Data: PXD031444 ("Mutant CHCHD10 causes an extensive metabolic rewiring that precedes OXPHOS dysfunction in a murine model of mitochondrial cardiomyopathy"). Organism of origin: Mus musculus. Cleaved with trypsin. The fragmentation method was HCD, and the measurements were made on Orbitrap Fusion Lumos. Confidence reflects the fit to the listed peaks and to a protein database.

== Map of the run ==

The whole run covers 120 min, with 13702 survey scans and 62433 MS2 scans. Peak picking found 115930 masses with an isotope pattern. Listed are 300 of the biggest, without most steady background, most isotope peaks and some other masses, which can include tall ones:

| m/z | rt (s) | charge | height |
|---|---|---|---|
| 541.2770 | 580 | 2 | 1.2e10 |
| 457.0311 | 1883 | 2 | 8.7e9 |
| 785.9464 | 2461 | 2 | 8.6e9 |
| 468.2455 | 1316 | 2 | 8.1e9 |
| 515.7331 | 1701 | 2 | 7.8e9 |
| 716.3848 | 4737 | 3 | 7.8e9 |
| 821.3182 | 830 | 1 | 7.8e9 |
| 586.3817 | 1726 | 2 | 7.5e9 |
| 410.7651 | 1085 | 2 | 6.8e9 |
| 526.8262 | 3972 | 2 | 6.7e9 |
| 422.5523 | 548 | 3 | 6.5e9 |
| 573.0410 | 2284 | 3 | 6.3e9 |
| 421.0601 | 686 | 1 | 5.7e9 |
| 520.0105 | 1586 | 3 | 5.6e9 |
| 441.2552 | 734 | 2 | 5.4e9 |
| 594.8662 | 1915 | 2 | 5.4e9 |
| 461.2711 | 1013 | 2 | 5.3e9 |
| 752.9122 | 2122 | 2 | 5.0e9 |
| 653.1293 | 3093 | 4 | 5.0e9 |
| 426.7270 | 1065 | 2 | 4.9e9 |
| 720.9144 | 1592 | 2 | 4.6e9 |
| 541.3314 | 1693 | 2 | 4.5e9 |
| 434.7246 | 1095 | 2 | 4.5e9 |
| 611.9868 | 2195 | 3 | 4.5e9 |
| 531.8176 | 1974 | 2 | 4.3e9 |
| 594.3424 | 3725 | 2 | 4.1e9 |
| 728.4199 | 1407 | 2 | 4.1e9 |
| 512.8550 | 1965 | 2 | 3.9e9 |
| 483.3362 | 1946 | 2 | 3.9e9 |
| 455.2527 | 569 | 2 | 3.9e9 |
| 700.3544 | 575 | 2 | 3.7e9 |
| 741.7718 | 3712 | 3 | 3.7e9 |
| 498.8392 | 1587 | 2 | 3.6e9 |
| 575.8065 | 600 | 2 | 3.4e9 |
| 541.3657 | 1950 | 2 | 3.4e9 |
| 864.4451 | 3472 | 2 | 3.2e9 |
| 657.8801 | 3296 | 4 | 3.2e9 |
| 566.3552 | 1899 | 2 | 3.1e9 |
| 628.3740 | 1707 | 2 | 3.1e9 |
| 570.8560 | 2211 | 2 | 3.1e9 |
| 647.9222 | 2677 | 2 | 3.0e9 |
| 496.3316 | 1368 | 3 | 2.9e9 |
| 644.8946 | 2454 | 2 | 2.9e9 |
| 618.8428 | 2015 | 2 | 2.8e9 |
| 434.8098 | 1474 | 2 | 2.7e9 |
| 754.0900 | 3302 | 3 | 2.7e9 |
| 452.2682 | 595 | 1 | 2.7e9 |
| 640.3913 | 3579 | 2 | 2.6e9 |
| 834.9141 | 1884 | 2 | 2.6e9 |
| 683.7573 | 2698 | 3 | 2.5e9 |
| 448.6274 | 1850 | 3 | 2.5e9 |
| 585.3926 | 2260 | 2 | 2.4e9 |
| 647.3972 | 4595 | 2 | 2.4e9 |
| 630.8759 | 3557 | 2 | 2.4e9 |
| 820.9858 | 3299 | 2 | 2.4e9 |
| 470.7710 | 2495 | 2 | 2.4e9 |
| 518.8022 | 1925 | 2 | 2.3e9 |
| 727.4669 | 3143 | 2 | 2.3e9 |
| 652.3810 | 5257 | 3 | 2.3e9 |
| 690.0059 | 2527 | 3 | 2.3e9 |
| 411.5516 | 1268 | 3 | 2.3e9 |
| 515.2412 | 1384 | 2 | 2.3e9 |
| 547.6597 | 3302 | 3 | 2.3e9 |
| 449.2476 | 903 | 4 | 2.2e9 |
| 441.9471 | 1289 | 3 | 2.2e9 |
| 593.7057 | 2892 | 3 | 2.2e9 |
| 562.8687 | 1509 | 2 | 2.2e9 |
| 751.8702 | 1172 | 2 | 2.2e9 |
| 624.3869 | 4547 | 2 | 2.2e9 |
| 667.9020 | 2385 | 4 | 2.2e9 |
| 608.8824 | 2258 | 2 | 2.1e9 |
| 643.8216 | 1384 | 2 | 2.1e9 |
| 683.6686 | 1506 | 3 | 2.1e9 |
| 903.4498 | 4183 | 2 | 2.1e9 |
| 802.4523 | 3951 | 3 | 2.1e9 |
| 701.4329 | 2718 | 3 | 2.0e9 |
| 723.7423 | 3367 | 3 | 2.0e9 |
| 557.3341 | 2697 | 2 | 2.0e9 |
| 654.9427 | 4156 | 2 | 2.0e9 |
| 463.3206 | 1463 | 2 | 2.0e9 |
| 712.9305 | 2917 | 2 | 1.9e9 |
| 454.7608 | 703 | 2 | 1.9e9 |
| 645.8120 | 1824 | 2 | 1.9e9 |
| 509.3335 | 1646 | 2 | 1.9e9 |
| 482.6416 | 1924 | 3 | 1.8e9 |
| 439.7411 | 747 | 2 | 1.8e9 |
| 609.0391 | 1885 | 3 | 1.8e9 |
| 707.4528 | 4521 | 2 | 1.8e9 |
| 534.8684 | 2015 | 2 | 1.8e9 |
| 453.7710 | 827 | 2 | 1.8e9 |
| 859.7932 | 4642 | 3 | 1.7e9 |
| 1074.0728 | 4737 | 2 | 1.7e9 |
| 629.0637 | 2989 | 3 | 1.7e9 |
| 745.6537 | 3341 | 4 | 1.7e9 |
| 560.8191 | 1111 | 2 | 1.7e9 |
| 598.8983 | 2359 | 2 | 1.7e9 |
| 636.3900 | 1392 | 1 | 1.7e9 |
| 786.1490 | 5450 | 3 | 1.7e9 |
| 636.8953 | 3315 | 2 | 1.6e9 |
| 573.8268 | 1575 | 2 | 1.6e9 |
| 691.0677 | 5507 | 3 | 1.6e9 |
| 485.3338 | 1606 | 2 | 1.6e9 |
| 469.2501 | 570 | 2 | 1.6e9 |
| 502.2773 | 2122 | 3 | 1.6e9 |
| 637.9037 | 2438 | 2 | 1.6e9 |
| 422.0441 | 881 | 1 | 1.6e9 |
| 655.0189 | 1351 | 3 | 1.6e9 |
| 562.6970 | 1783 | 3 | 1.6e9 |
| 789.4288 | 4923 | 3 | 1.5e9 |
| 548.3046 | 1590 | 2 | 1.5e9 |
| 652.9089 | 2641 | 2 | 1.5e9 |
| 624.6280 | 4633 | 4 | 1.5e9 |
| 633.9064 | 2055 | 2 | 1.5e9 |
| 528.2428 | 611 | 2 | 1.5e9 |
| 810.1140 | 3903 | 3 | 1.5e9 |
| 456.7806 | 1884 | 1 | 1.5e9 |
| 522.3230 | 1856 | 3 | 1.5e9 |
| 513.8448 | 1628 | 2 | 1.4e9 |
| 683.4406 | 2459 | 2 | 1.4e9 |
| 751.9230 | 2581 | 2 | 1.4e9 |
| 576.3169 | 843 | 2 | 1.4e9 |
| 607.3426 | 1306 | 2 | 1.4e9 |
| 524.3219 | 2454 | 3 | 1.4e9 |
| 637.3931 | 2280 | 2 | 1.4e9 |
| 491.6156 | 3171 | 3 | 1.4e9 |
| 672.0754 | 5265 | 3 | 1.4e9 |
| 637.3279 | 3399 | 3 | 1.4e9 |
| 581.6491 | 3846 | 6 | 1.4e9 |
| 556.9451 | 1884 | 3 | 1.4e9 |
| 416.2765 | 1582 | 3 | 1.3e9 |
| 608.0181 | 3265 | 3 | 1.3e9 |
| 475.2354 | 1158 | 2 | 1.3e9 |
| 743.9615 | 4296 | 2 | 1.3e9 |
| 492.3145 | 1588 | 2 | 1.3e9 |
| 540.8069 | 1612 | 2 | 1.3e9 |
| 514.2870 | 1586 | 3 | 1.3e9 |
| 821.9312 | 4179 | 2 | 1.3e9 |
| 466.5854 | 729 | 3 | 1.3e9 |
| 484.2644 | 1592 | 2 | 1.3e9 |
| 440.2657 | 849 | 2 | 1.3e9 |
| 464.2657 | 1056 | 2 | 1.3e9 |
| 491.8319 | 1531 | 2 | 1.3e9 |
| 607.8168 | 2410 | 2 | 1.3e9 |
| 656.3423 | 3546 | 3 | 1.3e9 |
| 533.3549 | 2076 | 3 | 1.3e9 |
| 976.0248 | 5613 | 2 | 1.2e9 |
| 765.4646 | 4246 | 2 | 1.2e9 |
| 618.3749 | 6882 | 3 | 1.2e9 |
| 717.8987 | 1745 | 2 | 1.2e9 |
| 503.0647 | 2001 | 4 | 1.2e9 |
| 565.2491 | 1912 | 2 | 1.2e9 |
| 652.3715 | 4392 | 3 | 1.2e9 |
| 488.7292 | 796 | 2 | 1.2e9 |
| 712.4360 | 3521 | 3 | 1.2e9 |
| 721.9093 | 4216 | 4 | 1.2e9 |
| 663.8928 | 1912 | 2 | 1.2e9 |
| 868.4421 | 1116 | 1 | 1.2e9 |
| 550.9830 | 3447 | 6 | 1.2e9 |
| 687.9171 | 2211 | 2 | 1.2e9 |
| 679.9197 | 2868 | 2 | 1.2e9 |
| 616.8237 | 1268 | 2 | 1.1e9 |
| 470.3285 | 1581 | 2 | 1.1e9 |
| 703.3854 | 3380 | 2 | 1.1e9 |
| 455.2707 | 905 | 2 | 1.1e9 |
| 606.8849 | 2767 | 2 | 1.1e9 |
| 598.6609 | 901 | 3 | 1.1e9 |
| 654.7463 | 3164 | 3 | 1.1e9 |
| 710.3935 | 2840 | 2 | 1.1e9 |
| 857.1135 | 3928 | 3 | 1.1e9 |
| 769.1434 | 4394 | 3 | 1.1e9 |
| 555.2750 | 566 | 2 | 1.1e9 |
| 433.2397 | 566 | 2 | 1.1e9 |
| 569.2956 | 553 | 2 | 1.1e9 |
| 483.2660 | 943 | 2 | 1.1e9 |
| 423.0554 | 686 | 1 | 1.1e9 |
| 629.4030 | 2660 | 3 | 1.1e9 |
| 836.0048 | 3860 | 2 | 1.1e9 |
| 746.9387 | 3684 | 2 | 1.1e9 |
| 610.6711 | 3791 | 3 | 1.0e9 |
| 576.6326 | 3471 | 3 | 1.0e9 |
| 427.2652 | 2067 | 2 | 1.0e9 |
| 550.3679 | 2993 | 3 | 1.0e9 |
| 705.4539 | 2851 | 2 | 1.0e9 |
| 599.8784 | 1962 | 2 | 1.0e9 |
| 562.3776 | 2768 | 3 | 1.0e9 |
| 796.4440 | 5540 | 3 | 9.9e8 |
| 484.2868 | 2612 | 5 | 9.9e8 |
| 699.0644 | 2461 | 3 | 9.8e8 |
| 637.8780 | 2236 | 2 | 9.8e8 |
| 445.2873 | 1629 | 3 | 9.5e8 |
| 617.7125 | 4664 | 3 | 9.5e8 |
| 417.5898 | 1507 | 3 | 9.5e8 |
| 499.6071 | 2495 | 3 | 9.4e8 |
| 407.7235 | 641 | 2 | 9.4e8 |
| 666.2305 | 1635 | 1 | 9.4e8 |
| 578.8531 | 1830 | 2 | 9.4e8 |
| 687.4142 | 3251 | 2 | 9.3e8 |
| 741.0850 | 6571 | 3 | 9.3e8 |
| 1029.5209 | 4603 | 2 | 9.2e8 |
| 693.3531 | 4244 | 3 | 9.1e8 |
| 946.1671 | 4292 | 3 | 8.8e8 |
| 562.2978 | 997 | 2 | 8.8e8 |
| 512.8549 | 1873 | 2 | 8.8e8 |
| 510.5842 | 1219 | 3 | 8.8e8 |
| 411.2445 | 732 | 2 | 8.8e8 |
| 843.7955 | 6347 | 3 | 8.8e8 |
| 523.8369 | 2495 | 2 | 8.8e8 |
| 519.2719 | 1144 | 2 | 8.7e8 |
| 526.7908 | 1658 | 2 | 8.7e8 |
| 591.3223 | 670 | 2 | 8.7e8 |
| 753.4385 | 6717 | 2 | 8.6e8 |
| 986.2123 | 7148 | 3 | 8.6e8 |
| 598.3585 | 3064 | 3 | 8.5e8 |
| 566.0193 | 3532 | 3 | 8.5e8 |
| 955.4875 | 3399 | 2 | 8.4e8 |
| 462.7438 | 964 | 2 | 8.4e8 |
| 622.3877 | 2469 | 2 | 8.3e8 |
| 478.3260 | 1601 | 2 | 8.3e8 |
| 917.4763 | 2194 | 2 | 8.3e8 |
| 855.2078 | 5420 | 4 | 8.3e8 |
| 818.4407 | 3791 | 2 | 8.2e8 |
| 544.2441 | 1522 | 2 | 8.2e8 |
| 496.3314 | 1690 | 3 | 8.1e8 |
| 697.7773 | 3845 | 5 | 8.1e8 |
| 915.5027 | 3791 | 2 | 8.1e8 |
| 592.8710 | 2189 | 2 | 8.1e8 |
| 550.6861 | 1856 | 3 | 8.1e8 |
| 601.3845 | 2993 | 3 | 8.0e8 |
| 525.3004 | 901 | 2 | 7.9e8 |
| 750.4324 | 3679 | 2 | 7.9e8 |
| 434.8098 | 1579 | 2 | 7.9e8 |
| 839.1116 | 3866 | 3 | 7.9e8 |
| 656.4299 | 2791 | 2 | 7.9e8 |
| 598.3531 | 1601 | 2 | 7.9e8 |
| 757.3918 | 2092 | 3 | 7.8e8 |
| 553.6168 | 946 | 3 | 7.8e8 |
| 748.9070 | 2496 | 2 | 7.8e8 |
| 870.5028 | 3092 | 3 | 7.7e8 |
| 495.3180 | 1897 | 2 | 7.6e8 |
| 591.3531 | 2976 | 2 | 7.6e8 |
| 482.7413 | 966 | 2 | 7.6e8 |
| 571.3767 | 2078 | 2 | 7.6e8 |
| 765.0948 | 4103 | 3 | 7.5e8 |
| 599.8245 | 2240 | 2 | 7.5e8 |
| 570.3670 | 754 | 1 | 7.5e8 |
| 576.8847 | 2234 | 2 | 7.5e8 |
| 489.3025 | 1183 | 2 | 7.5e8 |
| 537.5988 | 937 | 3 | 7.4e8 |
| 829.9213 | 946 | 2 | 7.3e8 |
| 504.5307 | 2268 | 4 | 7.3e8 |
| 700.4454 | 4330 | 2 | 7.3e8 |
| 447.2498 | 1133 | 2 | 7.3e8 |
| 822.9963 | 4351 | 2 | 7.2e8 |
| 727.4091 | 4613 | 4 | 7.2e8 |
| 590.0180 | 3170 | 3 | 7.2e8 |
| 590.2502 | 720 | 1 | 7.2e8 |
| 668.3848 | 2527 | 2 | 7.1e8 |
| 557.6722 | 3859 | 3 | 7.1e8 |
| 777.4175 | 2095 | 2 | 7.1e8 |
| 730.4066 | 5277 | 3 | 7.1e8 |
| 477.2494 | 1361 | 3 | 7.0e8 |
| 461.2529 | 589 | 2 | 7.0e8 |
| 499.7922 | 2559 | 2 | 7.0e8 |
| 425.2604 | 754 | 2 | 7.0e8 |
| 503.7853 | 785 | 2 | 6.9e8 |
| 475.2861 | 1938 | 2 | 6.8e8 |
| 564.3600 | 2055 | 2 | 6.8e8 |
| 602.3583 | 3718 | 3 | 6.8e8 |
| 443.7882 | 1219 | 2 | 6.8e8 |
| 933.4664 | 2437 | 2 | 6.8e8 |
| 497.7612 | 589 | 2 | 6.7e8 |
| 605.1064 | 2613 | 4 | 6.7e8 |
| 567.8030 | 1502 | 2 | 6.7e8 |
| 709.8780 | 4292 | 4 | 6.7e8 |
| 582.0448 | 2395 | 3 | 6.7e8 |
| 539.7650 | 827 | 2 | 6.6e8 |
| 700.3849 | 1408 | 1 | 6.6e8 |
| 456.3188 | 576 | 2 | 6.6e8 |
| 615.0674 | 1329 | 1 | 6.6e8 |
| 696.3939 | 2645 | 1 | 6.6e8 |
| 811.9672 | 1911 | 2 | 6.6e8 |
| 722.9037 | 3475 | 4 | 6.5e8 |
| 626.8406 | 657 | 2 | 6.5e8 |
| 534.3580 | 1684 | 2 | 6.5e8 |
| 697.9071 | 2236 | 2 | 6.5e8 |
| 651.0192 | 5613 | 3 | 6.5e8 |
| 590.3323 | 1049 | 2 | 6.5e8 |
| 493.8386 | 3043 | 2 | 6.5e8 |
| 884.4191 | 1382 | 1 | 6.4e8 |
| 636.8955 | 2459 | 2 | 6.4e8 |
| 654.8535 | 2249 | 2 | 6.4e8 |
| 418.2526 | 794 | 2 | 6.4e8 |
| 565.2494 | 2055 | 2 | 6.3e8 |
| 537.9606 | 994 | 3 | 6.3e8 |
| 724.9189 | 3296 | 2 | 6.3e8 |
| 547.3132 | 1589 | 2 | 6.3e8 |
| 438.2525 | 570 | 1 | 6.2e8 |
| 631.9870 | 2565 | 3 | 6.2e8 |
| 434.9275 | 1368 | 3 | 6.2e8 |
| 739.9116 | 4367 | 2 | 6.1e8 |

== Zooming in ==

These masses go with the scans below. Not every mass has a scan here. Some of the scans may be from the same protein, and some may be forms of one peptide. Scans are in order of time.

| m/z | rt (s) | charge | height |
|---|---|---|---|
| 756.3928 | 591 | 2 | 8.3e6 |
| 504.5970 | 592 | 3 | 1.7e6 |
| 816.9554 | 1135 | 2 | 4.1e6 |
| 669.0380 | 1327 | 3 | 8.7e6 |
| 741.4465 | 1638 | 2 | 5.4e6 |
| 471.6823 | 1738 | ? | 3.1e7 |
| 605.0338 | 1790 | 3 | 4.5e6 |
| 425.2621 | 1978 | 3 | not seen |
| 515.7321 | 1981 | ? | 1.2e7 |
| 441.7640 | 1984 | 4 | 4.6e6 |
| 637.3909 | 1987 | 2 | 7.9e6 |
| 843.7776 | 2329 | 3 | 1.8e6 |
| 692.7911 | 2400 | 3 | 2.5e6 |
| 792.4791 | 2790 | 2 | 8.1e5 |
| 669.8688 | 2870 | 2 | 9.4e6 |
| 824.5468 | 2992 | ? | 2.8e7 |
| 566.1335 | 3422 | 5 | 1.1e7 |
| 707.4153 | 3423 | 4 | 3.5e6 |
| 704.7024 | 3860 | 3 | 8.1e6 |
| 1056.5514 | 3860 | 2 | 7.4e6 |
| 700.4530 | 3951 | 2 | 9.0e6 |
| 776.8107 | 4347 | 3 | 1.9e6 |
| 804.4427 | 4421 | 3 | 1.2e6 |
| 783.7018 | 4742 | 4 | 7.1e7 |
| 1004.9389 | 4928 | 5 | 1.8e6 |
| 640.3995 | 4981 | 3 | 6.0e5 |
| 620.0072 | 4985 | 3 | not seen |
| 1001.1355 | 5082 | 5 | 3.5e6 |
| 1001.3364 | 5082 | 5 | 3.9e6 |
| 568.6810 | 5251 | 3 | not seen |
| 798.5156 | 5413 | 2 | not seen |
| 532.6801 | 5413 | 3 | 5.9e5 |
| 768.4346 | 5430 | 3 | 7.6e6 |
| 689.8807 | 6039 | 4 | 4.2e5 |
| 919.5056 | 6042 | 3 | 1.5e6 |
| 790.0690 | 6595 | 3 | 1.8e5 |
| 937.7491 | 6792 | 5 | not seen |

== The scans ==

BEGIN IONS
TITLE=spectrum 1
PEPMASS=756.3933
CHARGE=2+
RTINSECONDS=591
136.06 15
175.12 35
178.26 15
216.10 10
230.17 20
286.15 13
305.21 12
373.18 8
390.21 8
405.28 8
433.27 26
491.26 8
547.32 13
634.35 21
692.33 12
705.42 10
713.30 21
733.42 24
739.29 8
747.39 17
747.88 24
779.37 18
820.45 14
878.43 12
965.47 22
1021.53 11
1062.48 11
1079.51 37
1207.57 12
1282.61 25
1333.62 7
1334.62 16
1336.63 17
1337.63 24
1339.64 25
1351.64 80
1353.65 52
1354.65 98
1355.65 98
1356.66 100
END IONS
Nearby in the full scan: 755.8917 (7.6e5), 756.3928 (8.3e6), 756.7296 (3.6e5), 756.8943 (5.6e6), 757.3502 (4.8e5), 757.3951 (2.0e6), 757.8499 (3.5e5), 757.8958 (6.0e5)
Assignment: [TMTpro]-QNSVSSNTSQR
P(correct): 99%
Fragment annotation: 175.12: y1 | 286.15: y2-17 | 305.21: cleaved tag | 373.18: y3-17 | 390.21: y3 | 405.28: a1 | 433.27: b1 | 491.26: y4 | 547.32: b2 | 634.35: b3 | 692.33: y6 | 705.42: a4 | 733.42: b4 | 747.39: precursor-18(2+) | 747.88: precursor-17(2+) | 779.37: y7 | 820.45: b5 | 878.43: y8 | 965.47: y9 | 1021.53: b7 | 1062.48: y10-17 | 1079.51: y10

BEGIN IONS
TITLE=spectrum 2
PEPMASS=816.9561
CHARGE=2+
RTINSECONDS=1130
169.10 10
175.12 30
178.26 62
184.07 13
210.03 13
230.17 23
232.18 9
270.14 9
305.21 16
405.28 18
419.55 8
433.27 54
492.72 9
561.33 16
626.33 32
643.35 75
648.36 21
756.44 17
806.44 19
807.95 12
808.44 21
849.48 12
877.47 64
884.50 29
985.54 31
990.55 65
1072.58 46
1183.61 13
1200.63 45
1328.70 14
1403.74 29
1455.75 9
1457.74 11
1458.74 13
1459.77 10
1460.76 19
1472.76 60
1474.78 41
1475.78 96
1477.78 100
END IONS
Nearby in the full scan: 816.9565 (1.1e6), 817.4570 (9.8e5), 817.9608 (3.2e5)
Assignment: [TMTpro]-QQSTGAIPATQAR
P(correct): 99%
Fragment annotation: 169.10: int. PA | 175.12: y1 | 270.14: int. PAT | 305.21: cleaved tag | 405.28: a1 | 433.27: b1 | 561.33: b2 | 626.33: y6-17 | 643.35: y6 | 648.36: b3 | 756.44: y7 | 806.44: b5 | 807.95: precursor-18(2+) | 808.44: precursor-17(2+) | 849.48: a6 | 877.47: b6 | 884.50: y9 | 985.54: y10 | 990.55: b7 | 1072.58: y11 | 1183.61: y12-17 | 1200.63: y12

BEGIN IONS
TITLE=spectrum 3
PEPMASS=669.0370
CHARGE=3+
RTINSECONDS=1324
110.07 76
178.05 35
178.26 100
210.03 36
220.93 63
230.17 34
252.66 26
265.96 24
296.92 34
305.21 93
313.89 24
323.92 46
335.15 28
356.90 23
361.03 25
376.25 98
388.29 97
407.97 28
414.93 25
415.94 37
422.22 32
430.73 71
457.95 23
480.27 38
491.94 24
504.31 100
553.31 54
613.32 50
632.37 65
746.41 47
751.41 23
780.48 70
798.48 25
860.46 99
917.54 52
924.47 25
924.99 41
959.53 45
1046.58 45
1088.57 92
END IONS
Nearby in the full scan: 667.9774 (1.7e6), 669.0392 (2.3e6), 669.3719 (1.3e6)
Assignment: [TMTpro]-AQQNNVEHK[TMTpro]VET
P(correct): 99%
Fragment annotation: 110.07: immonium H | 305.21: cleaved tag | 376.25: b1 | 504.31: b2 | 613.32: b8(2+) | 632.37: b3 | 746.41: b4 | 751.41: y10(2+) | 780.48: y4 | 798.48: int. VEHK[TMTpro] | 860.46: b5 | 917.54: y5 | 959.53: b6 | 1046.58: y6 | 1088.57: b7

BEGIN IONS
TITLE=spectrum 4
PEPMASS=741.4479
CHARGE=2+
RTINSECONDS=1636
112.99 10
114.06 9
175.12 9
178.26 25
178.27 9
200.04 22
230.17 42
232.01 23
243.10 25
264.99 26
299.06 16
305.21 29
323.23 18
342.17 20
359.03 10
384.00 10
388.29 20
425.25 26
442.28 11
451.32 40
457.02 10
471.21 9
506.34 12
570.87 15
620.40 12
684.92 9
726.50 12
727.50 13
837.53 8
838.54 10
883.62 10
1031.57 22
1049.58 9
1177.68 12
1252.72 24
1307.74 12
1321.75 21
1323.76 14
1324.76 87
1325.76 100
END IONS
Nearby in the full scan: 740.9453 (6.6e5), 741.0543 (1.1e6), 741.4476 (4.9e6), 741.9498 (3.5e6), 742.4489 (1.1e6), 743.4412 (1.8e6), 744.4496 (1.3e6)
Assignment: [Acetyl]-AEVEQK[TMTpro]K[TMTpro]
P(correct): 99%
Fragment annotation: 114.06: b1 | 243.10: b2 | 305.21: cleaved tag | 342.17: b3 | 451.32: y1 | 471.21: b4 | 570.87: y4(2+) | 620.40: y5(2+) | 684.92: y6(2+) | 883.62: y2 | 1031.57: b6

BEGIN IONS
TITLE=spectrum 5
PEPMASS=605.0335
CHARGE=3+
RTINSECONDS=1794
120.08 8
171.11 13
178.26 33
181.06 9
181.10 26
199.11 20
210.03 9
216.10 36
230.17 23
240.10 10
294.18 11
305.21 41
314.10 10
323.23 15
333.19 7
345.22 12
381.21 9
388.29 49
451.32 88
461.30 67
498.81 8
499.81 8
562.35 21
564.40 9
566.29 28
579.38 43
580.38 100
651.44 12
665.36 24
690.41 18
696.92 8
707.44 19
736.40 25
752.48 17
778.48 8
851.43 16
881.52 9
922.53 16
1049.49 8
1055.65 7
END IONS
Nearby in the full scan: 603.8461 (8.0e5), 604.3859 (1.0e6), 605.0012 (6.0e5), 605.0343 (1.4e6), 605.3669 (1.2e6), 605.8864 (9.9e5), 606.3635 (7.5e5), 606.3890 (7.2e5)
Assignment: FK[TMTpro]PTLSQQQK[TMTpro]
P(correct): 99%
Fragment annotation: 120.08: immonium F | 305.21: cleaved tag | 451.32: y1 | 562.35: y2-17 | 579.38: y2 | 580.38: b2 | 690.41: y3-17 | 707.44: y3 | 778.48: b4 | 922.53: y5

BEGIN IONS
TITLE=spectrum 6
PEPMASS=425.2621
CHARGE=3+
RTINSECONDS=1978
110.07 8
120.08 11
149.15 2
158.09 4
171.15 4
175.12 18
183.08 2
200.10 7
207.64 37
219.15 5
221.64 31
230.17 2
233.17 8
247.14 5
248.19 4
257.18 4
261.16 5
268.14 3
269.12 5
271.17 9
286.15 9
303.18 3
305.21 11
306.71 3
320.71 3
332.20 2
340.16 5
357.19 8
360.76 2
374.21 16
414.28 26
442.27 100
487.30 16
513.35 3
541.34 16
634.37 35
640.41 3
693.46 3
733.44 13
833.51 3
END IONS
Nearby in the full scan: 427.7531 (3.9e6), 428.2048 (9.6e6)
Assignment: [TMTpro]-HVVFIAQR
P(correct): 99%
Fragment annotation: 110.07: immonium H | 120.08: immonium F | 158.09: y1-17 | 175.12: y1 | 200.10: int. AQ | 219.15: int. VF-28 | 221.64: b1(2+) | 233.17: int. FI-28 | 247.14: int. VF | 261.16: int. FI | 271.17: b2(2+) | 286.15: y2-17 | 303.18: y2 | 305.21: cleaved tag | 320.71: b3(2+) | 332.20: int. FIA | 357.19: y3-17 | 374.21: y3 | 414.28: a1 | 442.27: b1 | 487.30: y4 | 513.35: a2 | 541.34: b2 | 634.37: y5 | 640.41: b3 | 733.44: y6

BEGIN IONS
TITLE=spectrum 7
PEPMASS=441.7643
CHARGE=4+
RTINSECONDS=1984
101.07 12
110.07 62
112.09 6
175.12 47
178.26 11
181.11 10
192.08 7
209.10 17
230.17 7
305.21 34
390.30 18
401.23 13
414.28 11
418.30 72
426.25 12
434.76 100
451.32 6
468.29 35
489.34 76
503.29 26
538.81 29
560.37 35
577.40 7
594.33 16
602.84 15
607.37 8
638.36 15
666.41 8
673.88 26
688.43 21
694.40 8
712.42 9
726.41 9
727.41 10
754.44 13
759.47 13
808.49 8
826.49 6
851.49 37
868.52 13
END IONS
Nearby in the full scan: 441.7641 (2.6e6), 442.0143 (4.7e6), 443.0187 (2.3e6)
Assignment: [TMTpro]-LAAQAHPFRPPVR
P(correct): 99%
Fragment annotation: 101.07: immonium Q | 110.07: immonium H | 112.09: immonium R-17 | 175.12: y1 | 181.11: int. AH-28 | 209.10: int. AH | 305.21: cleaved tag | 390.30: a1 | 401.23: int. PFR | 418.30: b1 | 426.25: y7-17(2+) | 434.76: y7(2+) | 468.29: y4 | 489.34: b2 | 503.29: y8(2+) | 538.81: y9(2+) | 560.37: b3 | 594.33: y10-17(2+) | 602.84: y10(2+) | 607.37: y5-17 | 638.36: y11(2+) | 673.88: y12(2+) | 688.43: b4 | 694.40: int. PFRPPV | 754.44: y6-17 | 759.47: b5 | 851.49: y7-17 | 868.52: y7

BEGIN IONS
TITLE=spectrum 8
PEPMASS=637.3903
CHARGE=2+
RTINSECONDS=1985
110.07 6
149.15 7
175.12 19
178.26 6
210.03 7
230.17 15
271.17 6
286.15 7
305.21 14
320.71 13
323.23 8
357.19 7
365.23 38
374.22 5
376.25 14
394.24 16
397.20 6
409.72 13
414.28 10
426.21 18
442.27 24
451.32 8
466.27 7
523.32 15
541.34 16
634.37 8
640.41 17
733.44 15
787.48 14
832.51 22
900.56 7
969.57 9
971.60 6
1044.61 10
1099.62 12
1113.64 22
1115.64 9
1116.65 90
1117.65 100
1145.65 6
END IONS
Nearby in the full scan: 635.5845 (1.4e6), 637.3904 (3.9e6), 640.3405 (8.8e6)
Same neutral mass as scan 6, in a different charge state and at about the same time. Recurring here: that scan's b1, b2, b3, y1, y3, y5 and y6.
Assignment: [TMTpro]-HVVFIAQR
P(correct): 99%
Fragment annotation: 110.07: immonium H | 175.12: y1 | 286.15: y2-17 | 305.21: cleaved tag | 357.19: y3-17 | 374.22: y3 | 394.24: b4(2+) | 414.28: a1 | 442.27: b1 | 541.34: b2 | 634.37: y5 | 640.41: b3 | 733.44: y6 | 787.48: b4 | 832.51: y7 | 900.56: b5 | 971.60: b6

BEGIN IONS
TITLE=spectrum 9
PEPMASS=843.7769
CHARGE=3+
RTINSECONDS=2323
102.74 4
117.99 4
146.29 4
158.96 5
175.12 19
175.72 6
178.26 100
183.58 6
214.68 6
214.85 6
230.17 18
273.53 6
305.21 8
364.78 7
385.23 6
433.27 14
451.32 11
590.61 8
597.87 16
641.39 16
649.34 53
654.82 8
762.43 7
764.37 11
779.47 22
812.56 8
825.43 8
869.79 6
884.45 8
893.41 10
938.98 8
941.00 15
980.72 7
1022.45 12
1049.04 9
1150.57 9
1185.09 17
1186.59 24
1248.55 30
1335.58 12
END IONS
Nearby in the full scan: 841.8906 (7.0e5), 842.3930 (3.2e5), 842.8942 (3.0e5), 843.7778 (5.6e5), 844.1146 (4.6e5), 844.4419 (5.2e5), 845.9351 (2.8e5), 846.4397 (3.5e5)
Assignment: [TMTpro]-QESLK[TMTpro]SPEEEDQQAFR
P(correct): 99%
Fragment annotation: 175.12: y1 | 305.21: cleaved tag | 433.27: b1 | 597.87: b5(2+) | 641.39: b6(2+) | 649.34: b3 | 762.43: b4 | 764.37: y6 | 884.45: y12(2+) | 893.41: y7 | 941.00: b11(2+) | 1022.45: y8 | 1049.04: y15(2+) | 1248.55: y10 | 1335.58: y11

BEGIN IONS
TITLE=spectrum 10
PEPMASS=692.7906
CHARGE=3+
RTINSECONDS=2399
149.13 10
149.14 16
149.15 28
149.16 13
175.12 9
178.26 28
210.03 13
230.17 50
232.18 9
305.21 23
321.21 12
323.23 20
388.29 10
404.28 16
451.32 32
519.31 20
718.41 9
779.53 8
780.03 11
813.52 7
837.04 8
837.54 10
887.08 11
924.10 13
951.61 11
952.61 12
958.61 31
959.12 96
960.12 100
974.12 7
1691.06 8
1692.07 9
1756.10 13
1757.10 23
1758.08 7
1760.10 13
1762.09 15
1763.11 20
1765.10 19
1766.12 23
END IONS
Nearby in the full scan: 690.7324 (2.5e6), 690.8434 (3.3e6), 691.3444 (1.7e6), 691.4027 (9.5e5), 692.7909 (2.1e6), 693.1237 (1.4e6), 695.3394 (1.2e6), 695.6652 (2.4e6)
Assignment: [TMTpro]-VDELK[TMTpro]K[TMTpro]K[TMTpro]
P(correct): 45%
Fragment annotation: 305.21: cleaved tag | 404.28: b1 | 451.32: y1 | 519.31: b2 | 779.53: y5(2+) | 780.03: y5(2+) iso1 | 813.52: b6(2+) | 837.04: y6(2+) | 837.54: y6(2+) iso1

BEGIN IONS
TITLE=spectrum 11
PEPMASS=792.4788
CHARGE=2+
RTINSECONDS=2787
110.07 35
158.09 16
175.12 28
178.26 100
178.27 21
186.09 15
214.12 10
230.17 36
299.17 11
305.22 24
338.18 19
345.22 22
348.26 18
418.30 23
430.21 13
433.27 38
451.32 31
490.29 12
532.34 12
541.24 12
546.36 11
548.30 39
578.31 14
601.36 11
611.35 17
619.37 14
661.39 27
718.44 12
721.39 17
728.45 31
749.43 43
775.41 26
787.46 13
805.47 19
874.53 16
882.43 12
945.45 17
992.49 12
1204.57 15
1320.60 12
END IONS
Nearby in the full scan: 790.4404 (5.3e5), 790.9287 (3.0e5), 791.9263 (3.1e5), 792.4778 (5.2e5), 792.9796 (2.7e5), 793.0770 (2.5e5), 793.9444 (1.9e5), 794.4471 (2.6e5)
Assignment: [TMTpro]-LQVQTVC[Carbamidomethyl]K[TMTpro]
P(correct): 90%
Fragment annotation: 305.22: cleaved tag | 418.30: b1 | 451.32: y1 | 546.36: b2 | 611.35: y2 | 874.53: b5

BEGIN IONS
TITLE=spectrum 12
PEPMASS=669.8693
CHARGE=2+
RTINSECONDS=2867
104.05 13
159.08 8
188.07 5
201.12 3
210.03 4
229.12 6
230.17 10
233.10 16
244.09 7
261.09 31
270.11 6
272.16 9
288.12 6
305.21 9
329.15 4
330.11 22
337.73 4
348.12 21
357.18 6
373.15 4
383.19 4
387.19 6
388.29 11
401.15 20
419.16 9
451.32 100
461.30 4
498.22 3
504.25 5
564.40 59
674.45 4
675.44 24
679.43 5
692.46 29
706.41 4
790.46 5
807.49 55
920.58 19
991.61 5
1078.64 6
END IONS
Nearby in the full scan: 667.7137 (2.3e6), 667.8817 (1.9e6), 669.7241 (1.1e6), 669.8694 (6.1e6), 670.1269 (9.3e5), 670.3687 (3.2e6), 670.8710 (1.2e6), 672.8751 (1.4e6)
Assignment: MESALDQLK[TMTpro]
P(correct): 99%
Fragment annotation: 104.05: immonium M | 159.08: int. SA | 201.12: int. LD-28 | 229.12: int. LD | 233.10: a2 | 244.09: int. DQ | 261.09: b2 | 270.11: int. ESA-18 | 272.16: int. SAL | 288.12: int. ESA | 305.21: cleaved tag | 330.11: b3-18 | 348.12: b3 | 357.18: int. LDQ | 387.19: int. SALD | 401.15: b4-18 | 419.16: b4 | 451.32: y1 | 564.40: y2 | 674.45: y3-18 | 675.44: y3-17 | 692.46: y3 | 790.46: y4-17 | 807.49: y4 | 920.58: y5 | 991.61: y6 | 1078.64: y7

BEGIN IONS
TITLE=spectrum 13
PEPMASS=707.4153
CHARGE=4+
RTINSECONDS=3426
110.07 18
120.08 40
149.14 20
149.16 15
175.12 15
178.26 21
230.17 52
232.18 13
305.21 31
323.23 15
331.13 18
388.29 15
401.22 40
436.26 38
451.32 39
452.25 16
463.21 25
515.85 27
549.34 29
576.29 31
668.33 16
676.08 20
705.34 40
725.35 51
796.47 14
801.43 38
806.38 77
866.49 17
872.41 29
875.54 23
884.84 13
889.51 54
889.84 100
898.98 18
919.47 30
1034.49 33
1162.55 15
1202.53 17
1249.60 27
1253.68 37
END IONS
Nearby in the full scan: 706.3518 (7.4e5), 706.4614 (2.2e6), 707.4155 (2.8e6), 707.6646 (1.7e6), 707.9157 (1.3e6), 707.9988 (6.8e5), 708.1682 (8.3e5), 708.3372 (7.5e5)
Assignment: [TMTpro]-MLHDYIGDK[TMTpro]DFK[TMTpro]K[TMTpro]
P(correct): 99%
Fragment annotation: 110.07: immonium H | 120.08: immonium F | 305.21: cleaved tag | 401.22: b4(2+) | 436.26: b1 | 451.32: y1 | 515.85: y3(2+) | 549.34: b2 | 676.08: y9(3+) | 801.43: b4 | 875.54: y7(2+) | 898.98: b10(2+)

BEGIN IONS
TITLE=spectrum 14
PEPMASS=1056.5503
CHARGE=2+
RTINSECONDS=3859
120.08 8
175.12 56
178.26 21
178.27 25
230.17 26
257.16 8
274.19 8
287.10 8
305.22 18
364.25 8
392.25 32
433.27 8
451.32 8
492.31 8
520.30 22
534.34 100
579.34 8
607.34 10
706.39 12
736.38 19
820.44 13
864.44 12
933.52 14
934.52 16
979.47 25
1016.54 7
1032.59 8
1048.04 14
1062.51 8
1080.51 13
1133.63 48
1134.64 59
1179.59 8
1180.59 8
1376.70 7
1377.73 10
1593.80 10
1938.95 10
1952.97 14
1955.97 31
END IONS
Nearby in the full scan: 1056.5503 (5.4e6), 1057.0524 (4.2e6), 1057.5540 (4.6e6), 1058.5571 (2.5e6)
Assignment: [TMTpro]-SQSEQDTVLNGDFIVR
P(correct): 99%
Fragment annotation: 120.08: immonium F | 175.12: y1 | 257.16: y2-17 | 274.19: y2 | 287.10: int. NGD | 305.22: cleaved tag | 364.25: a1 | 392.25: b1 | 492.31: a2 | 520.30: b2 | 534.34: y4 | 579.34: a3 | 607.34: b3 | 706.39: y6 | 736.38: b4 | 820.44: y7 | 864.44: b5 | 933.52: y8 | 934.52: y8 iso1 | 979.47: b6 | 1032.59: y9 | 1048.04: precursor-17(2+) | 1062.51: b7-18 | 1080.51: b7 | 1133.63: y10 | 1134.64: y10 iso1 | 1179.59: b8 | 1180.59: b8 iso1 | 1376.70: y12

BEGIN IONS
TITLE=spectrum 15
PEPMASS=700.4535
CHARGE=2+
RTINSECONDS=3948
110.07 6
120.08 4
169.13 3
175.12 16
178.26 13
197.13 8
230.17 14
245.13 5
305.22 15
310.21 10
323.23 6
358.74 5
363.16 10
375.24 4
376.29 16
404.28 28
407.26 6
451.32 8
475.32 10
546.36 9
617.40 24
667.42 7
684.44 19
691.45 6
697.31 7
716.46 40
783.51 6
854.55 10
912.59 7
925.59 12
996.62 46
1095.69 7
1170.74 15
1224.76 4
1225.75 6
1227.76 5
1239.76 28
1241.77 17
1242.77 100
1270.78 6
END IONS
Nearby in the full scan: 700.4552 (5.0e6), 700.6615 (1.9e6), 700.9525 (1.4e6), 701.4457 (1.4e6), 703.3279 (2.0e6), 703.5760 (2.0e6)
Assignment: [TMTpro]-VAAAVPVIISR
P(correct): 99%
Fragment annotation: 169.13: int. VP-28 | 175.12: y1 | 197.13: int. VP | 245.13: y2-17 | 305.22: cleaved tag | 310.21: int. PVI | 375.24: y3 | 376.29: a1 | 404.28: b1 | 475.32: b2 | 546.36: b3 | 617.40: b4 | 667.42: y6-17 | 684.44: y6 | 691.45: precursor-18(2+) | 716.46: b5 | 783.51: y7 | 854.55: y8 | 912.59: b7 | 925.59: y9 | 996.62: y10

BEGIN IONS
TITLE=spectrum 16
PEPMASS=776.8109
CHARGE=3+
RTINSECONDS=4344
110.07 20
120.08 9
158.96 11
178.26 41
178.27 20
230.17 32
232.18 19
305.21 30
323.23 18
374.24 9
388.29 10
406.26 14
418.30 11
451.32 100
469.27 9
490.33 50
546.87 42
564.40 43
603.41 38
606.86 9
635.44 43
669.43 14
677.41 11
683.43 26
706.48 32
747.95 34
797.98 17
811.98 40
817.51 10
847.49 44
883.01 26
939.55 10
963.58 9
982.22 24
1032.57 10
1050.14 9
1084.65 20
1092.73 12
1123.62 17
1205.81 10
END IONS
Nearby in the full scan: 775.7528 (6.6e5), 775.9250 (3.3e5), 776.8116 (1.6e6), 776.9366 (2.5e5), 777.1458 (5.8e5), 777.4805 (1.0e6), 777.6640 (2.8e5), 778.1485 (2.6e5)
Assignment: [TMTpro]-LK[TMTpro]EIIC[Carbamidomethyl]EQAAIK[TMTpro]
P(correct): 99%
Fragment annotation: 305.21: cleaved tag | 418.30: b1 | 451.32: y1 | 490.33: b3(2+) | 546.87: b4(2+) | 564.40: y2 | 603.41: b5(2+) | 635.44: y3 | 683.43: b6(2+) | 706.48: y4 | 747.95: b7(2+) | 811.98: b8(2+) | 817.51: y5-17 | 847.49: b9(2+) | 883.01: b10(2+) | 939.55: b11(2+) | 963.58: y6 | 1092.73: b4 | 1123.62: y7 | 1205.81: b5

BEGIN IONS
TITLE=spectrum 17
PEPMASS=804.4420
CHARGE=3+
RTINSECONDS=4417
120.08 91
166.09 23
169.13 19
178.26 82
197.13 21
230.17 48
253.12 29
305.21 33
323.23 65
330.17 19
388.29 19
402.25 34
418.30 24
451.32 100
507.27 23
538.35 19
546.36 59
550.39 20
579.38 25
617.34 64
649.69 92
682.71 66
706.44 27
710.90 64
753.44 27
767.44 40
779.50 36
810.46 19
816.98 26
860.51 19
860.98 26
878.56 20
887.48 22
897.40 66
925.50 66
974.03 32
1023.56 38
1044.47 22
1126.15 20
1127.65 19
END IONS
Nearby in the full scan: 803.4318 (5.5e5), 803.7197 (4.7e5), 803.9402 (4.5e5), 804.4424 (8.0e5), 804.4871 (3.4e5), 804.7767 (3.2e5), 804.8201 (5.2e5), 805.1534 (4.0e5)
Assignment: unknown

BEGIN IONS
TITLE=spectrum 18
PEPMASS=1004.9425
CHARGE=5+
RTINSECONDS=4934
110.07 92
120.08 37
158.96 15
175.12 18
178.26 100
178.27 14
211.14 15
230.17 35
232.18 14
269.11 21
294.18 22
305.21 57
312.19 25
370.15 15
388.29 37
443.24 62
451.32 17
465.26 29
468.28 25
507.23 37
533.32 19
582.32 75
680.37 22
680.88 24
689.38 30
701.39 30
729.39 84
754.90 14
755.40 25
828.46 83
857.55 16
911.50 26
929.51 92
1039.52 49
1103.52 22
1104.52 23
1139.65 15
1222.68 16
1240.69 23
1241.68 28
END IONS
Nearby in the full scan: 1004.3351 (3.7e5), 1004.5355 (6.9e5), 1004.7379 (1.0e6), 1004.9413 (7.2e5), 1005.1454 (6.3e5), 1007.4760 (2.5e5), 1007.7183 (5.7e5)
Assignment: [TMTpro]-YNFVTPLTHMVVTK[TMTpro]PEGQEQFQVAEK[TMTpro]PVEVGDGM[Oxidation]QR isolated at M+3
P(correct): 85%
Fragment annotation: 110.07: immonium H | 120.08: immonium F | 175.12: y1 | 211.14: int. PL | 269.11: int. HM | 294.18: int. TPL-18 | 305.21: cleaved tag | 312.19: int. TPL | 370.15: int. THM | 443.24: y4-64 | 468.28: b1 | 507.23: y4 | 582.32: b2 | 680.37: b9-18(2+) | 680.88: b9-18(2+) iso1 | 689.38: b9(2+) | 701.39: a3 | 729.39: b3 | 754.90: b10(2+) | 755.40: b10(2+) iso1 | 828.46: b4 | 911.50: b5-18 | 929.51: b5 | 1039.52: y10-64 | 1103.52: y10 | 1104.52: y10 iso1 | 1139.65: b7 | 1222.68: b8-18 | 1240.69: b8 | 1241.68: b8 iso1

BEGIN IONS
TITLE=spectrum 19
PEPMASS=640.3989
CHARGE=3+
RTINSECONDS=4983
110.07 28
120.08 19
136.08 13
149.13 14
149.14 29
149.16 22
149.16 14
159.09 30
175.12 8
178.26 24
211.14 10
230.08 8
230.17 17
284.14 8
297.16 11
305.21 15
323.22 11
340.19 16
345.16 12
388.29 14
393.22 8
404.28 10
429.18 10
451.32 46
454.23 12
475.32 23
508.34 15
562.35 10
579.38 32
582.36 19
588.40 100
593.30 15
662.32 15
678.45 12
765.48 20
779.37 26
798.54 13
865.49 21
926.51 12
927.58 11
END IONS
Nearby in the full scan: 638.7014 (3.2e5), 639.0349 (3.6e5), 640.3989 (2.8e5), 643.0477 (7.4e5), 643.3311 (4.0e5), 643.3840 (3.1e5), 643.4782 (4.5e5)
Assignment: [TMTpro]-GIIPLENLSVQK[TMTpro]
P(correct): 99%
Fragment annotation: 305.21: cleaved tag | 340.19: int. PLE | 451.32: y1 | 454.23: int. PLEN | 475.32: b2 | 562.35: y2-17 | 579.38: y2 | 588.40: b3 | 678.45: y3 | 765.48: y4 | 798.54: b5 | 927.58: b6

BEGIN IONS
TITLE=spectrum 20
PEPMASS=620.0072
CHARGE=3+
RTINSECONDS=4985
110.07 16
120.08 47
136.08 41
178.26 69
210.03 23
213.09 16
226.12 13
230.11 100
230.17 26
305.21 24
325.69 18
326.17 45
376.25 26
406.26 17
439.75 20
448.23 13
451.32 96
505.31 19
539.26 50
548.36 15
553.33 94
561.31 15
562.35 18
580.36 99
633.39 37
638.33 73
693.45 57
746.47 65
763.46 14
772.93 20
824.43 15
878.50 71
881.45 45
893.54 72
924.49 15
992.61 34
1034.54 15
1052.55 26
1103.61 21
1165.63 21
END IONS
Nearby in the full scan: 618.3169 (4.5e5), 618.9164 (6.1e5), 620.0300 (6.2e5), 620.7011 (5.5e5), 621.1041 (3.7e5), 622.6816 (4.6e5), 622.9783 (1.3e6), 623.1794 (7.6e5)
Assignment: [TMTpro]-TFPLDVGSVVGYSGR
P(correct): 99%
Fragment annotation: 120.08: immonium F | 136.08: immonium Y | 305.21: cleaved tag | 326.17: int. PLD | 406.26: b1 | 539.26: y5 | 553.33: b2 | 638.33: y6 | 763.46: b4 | 824.43: y8 | 878.50: b5 | 881.45: y9 | 1103.61: b8-18

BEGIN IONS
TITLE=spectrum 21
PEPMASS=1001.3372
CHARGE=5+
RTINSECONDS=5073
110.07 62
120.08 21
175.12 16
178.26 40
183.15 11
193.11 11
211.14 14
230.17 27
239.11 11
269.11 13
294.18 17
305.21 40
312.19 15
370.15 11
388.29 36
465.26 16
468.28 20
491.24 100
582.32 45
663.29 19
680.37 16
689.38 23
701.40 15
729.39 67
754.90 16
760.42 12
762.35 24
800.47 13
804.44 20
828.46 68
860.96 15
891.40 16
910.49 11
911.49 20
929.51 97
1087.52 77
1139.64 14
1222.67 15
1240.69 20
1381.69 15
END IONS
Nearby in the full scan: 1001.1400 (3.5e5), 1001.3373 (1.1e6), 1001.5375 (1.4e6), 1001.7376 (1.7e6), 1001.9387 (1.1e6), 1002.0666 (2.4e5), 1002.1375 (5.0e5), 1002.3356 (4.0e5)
Assignment: [TMTpro]-YNFVTPLTHMVVTK[TMTpro]PEGQEQFQVAEK[TMTpro]PVEVGDGMQR isolated at M+1
P(correct): 98%
Fragment annotation: 110.07: immonium H | 120.08: immonium F | 175.12: y1 | 183.15: int. PL-28 | 211.14: int. PL | 239.11: int. TH | 269.11: int. HM | 294.18: int. TPL-18 | 305.21: cleaved tag | 312.19: int. TPL | 370.15: int. THM | 468.28: b1 | 491.24: y4 | 582.32: b2 | 663.29: y6 | 680.37: b9-18(2+) | 689.38: b9(2+) | 701.40: a3 | 729.39: b3 | 754.90: b10(2+) | 760.42: y11(2+) | 762.35: y7 | 800.47: a4 | 804.44: b11(2+) | 828.46: b4 | 891.40: y8 | 911.49: b5-18 | 929.51: b5 | 1087.52: y10 | 1139.64: b7 | 1222.67: b8-18 | 1240.69: b8 | 1381.69: y22(2+)

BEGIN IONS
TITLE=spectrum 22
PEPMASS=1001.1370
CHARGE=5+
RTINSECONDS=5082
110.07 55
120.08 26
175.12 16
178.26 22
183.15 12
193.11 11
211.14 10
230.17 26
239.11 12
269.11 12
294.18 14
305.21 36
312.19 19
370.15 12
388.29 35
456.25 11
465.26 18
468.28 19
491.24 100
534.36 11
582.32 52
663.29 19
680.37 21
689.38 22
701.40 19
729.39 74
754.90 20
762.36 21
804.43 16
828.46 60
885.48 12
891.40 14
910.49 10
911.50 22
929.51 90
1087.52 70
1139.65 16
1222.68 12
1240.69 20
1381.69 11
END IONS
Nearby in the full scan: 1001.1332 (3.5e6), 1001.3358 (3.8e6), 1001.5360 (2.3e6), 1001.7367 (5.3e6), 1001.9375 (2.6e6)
Assignment: [TMTpro]-YNFVTPLTHMVVTK[TMTpro]PEGQEQFQVAEK[TMTpro]PVEVGDGMQR
P(correct): 90%
Fragment annotation: 110.07: immonium H | 120.08: immonium F | 175.12: y1 | 183.15: int. PL-28 | 211.14: int. PL | 239.11: int. TH | 269.11: int. HM | 294.18: int. TPL-18 | 305.21: cleaved tag | 312.19: int. TPL | 370.15: int. THM | 468.28: b1 | 491.24: y4 | 534.36: int. TK[TMTpro] | 582.32: b2 | 663.29: y6 | 680.37: b9-18(2+) | 689.38: b9(2+) | 701.40: a3 | 729.39: b3 | 754.90: b10(2+) | 762.36: y7 | 804.43: b11(2+) | 828.46: b4 | 891.40: y8 | 911.50: b5-18 | 929.51: b5 | 1087.52: y10 | 1139.65: b7 | 1222.68: b8-18 | 1240.69: b8 | 1381.69: y22(2+)

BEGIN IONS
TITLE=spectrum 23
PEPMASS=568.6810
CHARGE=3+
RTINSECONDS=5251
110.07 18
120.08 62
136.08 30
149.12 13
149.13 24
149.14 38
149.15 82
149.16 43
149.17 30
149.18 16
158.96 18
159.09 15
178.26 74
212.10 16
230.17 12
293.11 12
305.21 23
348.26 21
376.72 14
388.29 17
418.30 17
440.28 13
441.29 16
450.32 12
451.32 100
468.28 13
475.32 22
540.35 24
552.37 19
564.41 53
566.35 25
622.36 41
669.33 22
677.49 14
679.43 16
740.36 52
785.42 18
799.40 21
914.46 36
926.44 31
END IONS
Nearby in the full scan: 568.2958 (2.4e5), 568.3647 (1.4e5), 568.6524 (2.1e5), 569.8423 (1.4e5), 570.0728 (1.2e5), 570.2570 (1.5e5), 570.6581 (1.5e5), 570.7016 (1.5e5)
Assignment: [TMTpro]-LGM[Oxidation]YELLLK[TMTpro]
P(correct): 99%
Fragment annotation: 136.08: immonium Y | 305.21: cleaved tag | 418.30: b1 | 451.32: y1 | 475.32: b2 | 564.41: y2 | 622.36: b3 | 677.49: y3 | 785.42: b4 | 914.46: b5

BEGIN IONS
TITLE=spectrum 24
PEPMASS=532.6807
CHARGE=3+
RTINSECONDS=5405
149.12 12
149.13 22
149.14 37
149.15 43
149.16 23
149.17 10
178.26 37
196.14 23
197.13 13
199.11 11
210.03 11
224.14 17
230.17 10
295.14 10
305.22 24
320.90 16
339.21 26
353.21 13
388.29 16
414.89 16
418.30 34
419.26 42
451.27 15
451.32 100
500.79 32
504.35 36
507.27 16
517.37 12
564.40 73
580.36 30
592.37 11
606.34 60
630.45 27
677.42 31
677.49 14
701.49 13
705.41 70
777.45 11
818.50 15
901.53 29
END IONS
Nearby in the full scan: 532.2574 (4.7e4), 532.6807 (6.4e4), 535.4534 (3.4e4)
Assignment: [TMTpro]-DSVVLTLLK[TMTpro]
P(correct): 99%
Fragment annotation: 305.22: cleaved tag | 451.32: y1 | 507.27: b2 | 564.40: y2 | 606.34: b3 | 677.42: a4 | 677.49: y3 | 705.41: b4 | 818.50: b5 | 901.53: b6-18

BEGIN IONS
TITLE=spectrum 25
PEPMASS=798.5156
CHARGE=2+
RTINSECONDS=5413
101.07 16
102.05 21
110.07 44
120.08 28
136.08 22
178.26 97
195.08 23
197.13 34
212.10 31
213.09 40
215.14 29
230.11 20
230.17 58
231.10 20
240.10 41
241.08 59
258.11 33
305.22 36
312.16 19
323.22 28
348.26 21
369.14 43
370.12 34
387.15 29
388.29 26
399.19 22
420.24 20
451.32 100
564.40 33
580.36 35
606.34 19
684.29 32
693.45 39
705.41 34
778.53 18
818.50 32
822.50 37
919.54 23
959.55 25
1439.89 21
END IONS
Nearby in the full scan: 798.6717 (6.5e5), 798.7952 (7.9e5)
Same neutral mass as scan 24, in a different charge state and at about the same time. Shared peaks include scan 24's b3, b4, b5, y1 and y2.
Assignment: [TMTpro]-DSVVLTLLK[TMTpro]
P(correct): 99%
Fragment annotation: 305.22: cleaved tag | 420.24: b1 | 451.32: y1 | 564.40: y2 | 606.34: b3 | 705.41: b4 | 778.53: y4 | 818.50: b5 | 919.54: b6

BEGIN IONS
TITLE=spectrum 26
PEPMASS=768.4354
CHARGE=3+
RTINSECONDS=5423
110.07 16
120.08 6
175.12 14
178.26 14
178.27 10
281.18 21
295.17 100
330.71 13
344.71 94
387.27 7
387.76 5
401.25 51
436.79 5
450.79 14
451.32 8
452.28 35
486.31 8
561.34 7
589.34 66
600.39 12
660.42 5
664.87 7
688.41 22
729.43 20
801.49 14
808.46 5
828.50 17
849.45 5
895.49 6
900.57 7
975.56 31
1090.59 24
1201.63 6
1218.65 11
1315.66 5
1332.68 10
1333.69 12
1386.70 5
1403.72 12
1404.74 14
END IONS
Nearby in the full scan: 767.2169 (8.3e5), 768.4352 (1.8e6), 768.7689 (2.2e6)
Assignment: [TMTpro]-FHVLVANQDFVENVLVR
P(correct): 99%
Fragment annotation: 110.07: immonium H | 120.08: immonium F | 175.12: y1 | 295.17: b2(2+) | 344.71: b3(2+) | 387.27: y3 | 401.25: b4(2+) | 450.79: b5(2+) | 452.28: b1 | 486.31: b6(2+) | 561.34: a2 | 589.34: b2 | 600.39: y5 | 660.42: a3 | 664.87: b9(2+) | 688.41: b3 | 729.43: y6 | 801.49: b4 | 828.50: y7 | 900.57: b5 | 975.56: y8 | 1090.59: y9 | 1201.63: y10-17 | 1218.65: y10 | 1315.66: y11-17 | 1332.68: y11 | 1333.69: y11 iso1 | 1386.70: y12-17 | 1403.72: y12 | 1404.74: y12 iso1

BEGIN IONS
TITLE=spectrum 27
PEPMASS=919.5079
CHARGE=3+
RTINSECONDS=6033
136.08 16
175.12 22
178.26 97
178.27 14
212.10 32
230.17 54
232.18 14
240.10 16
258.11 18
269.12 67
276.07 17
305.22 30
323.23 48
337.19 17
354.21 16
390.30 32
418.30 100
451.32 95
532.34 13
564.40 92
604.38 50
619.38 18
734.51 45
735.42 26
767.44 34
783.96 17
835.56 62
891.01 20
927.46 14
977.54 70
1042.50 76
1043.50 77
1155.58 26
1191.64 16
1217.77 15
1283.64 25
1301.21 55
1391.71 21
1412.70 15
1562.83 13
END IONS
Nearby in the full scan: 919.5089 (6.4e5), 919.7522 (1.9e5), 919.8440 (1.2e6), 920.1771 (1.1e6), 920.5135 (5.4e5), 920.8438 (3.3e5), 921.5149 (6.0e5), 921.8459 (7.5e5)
Assignment: [TMTpro]-LWYC[Carbamidomethyl]DLQQEPNGITGILK[TMTpro]
P(correct): 99%
Fragment annotation: 136.08: immonium Y | 212.10: int. PN | 240.10: int. QE-18 | 258.11: int. QE | 269.12: int. PNG | 276.07: int. C[Carbamidomethyl]D | 305.22: cleaved tag | 390.30: a1 | 418.30: b1 | 451.32: y1 | 564.40: y2 | 604.38: b2 | 734.51: y4 | 767.44: b3 | 835.56: y5 | 1042.50: b5 | 1043.50: b5 iso1 | 1155.58: b6 | 1283.64: b7

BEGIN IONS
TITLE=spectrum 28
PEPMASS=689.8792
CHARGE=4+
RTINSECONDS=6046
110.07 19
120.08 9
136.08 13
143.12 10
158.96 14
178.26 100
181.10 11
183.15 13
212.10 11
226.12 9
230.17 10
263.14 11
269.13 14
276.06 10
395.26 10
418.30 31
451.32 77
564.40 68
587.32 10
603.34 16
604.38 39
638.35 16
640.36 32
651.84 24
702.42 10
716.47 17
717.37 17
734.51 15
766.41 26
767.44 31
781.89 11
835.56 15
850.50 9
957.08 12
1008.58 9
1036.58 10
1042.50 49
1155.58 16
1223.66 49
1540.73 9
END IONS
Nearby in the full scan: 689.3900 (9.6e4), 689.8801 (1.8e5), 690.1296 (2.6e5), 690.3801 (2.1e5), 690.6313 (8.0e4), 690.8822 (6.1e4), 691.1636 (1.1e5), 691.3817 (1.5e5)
The same neutral mass as scan 27, in a different charge state and at about the same time. Shared peaks include scan 27's b2, b3, b5, b6, y1, y2, y4 and y5.
Assignment: [TMTpro]-LWYC[Carbamidomethyl]DLQQEPNGITGILK[TMTpro]
P(correct): 99%
Fragment annotation: 136.08: immonium Y | 212.10: int. PN | 269.13: int. PNG | 276.06: int. C[Carbamidomethyl]D | 418.30: b1 | 451.32: y1 | 564.40: y2 | 604.38: b2 | 734.51: y4 | 767.44: b3 | 835.56: y5 | 1042.50: b5 | 1155.58: b6 | 1540.73: b9

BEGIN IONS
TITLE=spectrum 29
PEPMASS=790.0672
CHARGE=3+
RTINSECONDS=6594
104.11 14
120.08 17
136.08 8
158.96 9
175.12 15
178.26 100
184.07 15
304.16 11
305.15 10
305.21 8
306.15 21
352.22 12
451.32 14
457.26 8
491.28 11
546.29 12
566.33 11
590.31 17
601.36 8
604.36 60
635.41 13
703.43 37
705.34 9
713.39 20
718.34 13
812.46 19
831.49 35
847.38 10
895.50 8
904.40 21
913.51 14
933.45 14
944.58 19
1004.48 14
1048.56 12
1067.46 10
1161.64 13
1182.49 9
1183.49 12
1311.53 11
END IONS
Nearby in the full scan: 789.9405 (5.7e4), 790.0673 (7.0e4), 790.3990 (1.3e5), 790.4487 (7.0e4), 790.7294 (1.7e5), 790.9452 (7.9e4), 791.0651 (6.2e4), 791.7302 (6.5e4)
Assignment: [TMTpro]-DALVQLIEDYGEGDIEER
P(correct): 99%
Fragment annotation: 136.08: immonium Y | 175.12: y1 | 304.16: y2 | 305.21: cleaved tag | 491.28: b2 | 546.29: y4 | 604.36: b3 | 703.43: b4 | 718.34: y6 | 831.49: b5 | 847.38: y7 | 904.40: y8 | 944.58: b6 | 1067.46: y9 | 1182.49: y10 | 1183.49: y10 iso1 | 1311.53: y11

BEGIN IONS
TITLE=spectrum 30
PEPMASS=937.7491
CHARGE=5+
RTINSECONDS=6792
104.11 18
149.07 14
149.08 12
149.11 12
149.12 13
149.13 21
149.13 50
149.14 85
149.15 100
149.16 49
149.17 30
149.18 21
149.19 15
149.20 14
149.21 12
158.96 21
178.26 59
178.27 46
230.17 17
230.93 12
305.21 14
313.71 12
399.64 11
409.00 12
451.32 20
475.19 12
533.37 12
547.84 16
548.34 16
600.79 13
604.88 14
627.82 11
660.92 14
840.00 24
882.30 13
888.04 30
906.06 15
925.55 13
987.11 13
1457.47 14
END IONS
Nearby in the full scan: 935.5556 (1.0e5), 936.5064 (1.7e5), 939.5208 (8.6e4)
Assignment: no reliable match

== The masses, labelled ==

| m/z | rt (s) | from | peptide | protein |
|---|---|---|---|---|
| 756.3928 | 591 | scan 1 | [TMTpro]-QNSVSSNTSQR | Tom1 |
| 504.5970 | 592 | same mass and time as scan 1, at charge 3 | [TMTpro]-QNSVSSNTSQR | Tom1 |
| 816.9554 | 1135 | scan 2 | [TMTpro]-QQSTGAIPATQAR | Tom1 |
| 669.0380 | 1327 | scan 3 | [TMTpro]-AQQNNVEHK[TMTpro]VET | Rps7 |
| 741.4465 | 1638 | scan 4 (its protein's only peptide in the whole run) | [Acetyl]-AEVEQK[TMTpro]K[TMTpro] | Rps15 (rests on one peptide) |
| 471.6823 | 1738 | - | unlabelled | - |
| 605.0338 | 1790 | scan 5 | FK[TMTpro]PTLSQQQK[TMTpro] | Itih4 |
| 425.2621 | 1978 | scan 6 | [TMTpro]-HVVFIAQR | Rps7 |
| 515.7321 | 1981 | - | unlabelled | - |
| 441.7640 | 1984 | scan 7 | [TMTpro]-LAAQAHPFRPPVR | Itih4 |
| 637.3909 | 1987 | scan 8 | [TMTpro]-HVVFIAQR | Rps7 |
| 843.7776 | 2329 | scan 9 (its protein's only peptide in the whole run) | [TMTpro]-QESLK[TMTpro]SPEEEDQQAFR | Nes (rests on one peptide) |
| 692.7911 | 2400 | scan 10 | [TMTpro]-VDELK[TMTpro]K[TMTpro]K[TMTpro] (only a guess) | Dbi, if the peptide is right |
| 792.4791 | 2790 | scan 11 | [TMTpro]-LQVQTVC[Carbamidomethyl]K[TMTpro] | Zw10 |
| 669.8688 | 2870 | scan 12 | MESALDQLK[TMTpro] | Taldo1 |
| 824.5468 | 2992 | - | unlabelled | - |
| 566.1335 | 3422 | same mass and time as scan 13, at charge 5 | [TMTpro]-MLHDYIGDK[TMTpro]DFK[TMTpro]K[TMTpro] | Npepps |
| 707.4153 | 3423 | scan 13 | [TMTpro]-MLHDYIGDK[TMTpro]DFK[TMTpro]K[TMTpro] | Npepps |
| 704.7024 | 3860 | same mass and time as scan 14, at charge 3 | [TMTpro]-SQSEQDTVLNGDFIVR | Itih4 |
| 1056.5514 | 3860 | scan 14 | [TMTpro]-SQSEQDTVLNGDFIVR | Itih4 |
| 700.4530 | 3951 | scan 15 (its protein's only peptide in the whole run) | [TMTpro]-VAAAVPVIISR | Drap1 (rests on one peptide) |
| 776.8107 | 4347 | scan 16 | [TMTpro]-LK[TMTpro]EIIC[Carbamidomethyl]EQAAIK[TMTpro] | Exoc4 |
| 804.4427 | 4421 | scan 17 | unlabelled | - |
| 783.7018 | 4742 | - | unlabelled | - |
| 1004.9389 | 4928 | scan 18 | [TMTpro]-YNFVTPLTHMVVTK[TMTpro]PEGQEQFQVAEK[TMTpro]PVEVGDGM[Oxidation]QR isolated at M+3 | Itih4 |
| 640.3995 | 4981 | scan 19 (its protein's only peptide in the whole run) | [TMTpro]-GIIPLENLSVQK[TMTpro] | Cyth4 (rests on one peptide) |
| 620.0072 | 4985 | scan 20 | [TMTpro]-TFPLDVGSVVGYSGR | Prep |
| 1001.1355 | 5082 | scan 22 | [TMTpro]-YNFVTPLTHMVVTK[TMTpro]PEGQEQFQVAEK[TMTpro]PVEVGDGMQR | Itih4 |
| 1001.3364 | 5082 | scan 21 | [TMTpro]-YNFVTPLTHMVVTK[TMTpro]PEGQEQFQVAEK[TMTpro]PVEVGDGMQR isolated at M+1 | Itih4 |
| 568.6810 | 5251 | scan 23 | [TMTpro]-LGM[Oxidation]YELLLK[TMTpro] | Itih4 |
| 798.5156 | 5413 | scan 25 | [TMTpro]-DSVVLTLLK[TMTpro] | Zw10 |
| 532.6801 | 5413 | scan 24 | [TMTpro]-DSVVLTLLK[TMTpro] | Zw10 |
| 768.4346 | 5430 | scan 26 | [TMTpro]-FHVLVANQDFVENVLVR | Tom1 |
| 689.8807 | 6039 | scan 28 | [TMTpro]-LWYC[Carbamidomethyl]DLQQEPNGITGILK[TMTpro] | Prep |
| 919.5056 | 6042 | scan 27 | [TMTpro]-LWYC[Carbamidomethyl]DLQQEPNGITGILK[TMTpro] | Prep |
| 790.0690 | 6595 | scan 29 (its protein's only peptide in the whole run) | [TMTpro]-DALVQLIEDYGEGDIEER | Purg (rests on one peptide) |
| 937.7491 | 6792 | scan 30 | unlabelled | - |

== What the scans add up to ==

- Scans 1, 2 and 26: 3 peptides of Target of Myb1 membrane trafficking protein (Tom1, O88746). These scans cover residues 85-101, 178-188 and 403-415 of its 492 residues.
- Scans 3, 6 and 8: 2 peptides of Small ribosomal subunit protein eS7 (Rps7, P62082). These scans cover residues 91-98 and 161-172 of its 194 residues.
- Scans 5, 7, 14, 18, 21, 22 and 23: 5 peptides of Inter alpha-trypsin inhibitor, heavy chain 4 (Itih4, A6X935). These scans cover residues 154-162, 215-240, 582-617 and 620-632 of its 942 residues.
- Scans 11, 24 and 25: 2 peptides of Centromere/kinetochore protein zw10 homolog (Zw10, O54692). These scans cover residues 102-110 and 445-452 of its 779 residues.
- Scans 20, 27 and 28: 2 peptides of Prolyl endopeptidase (Prep, Q9QUR6). These scans cover residues 261-278 and 374-388 of its 710 residues.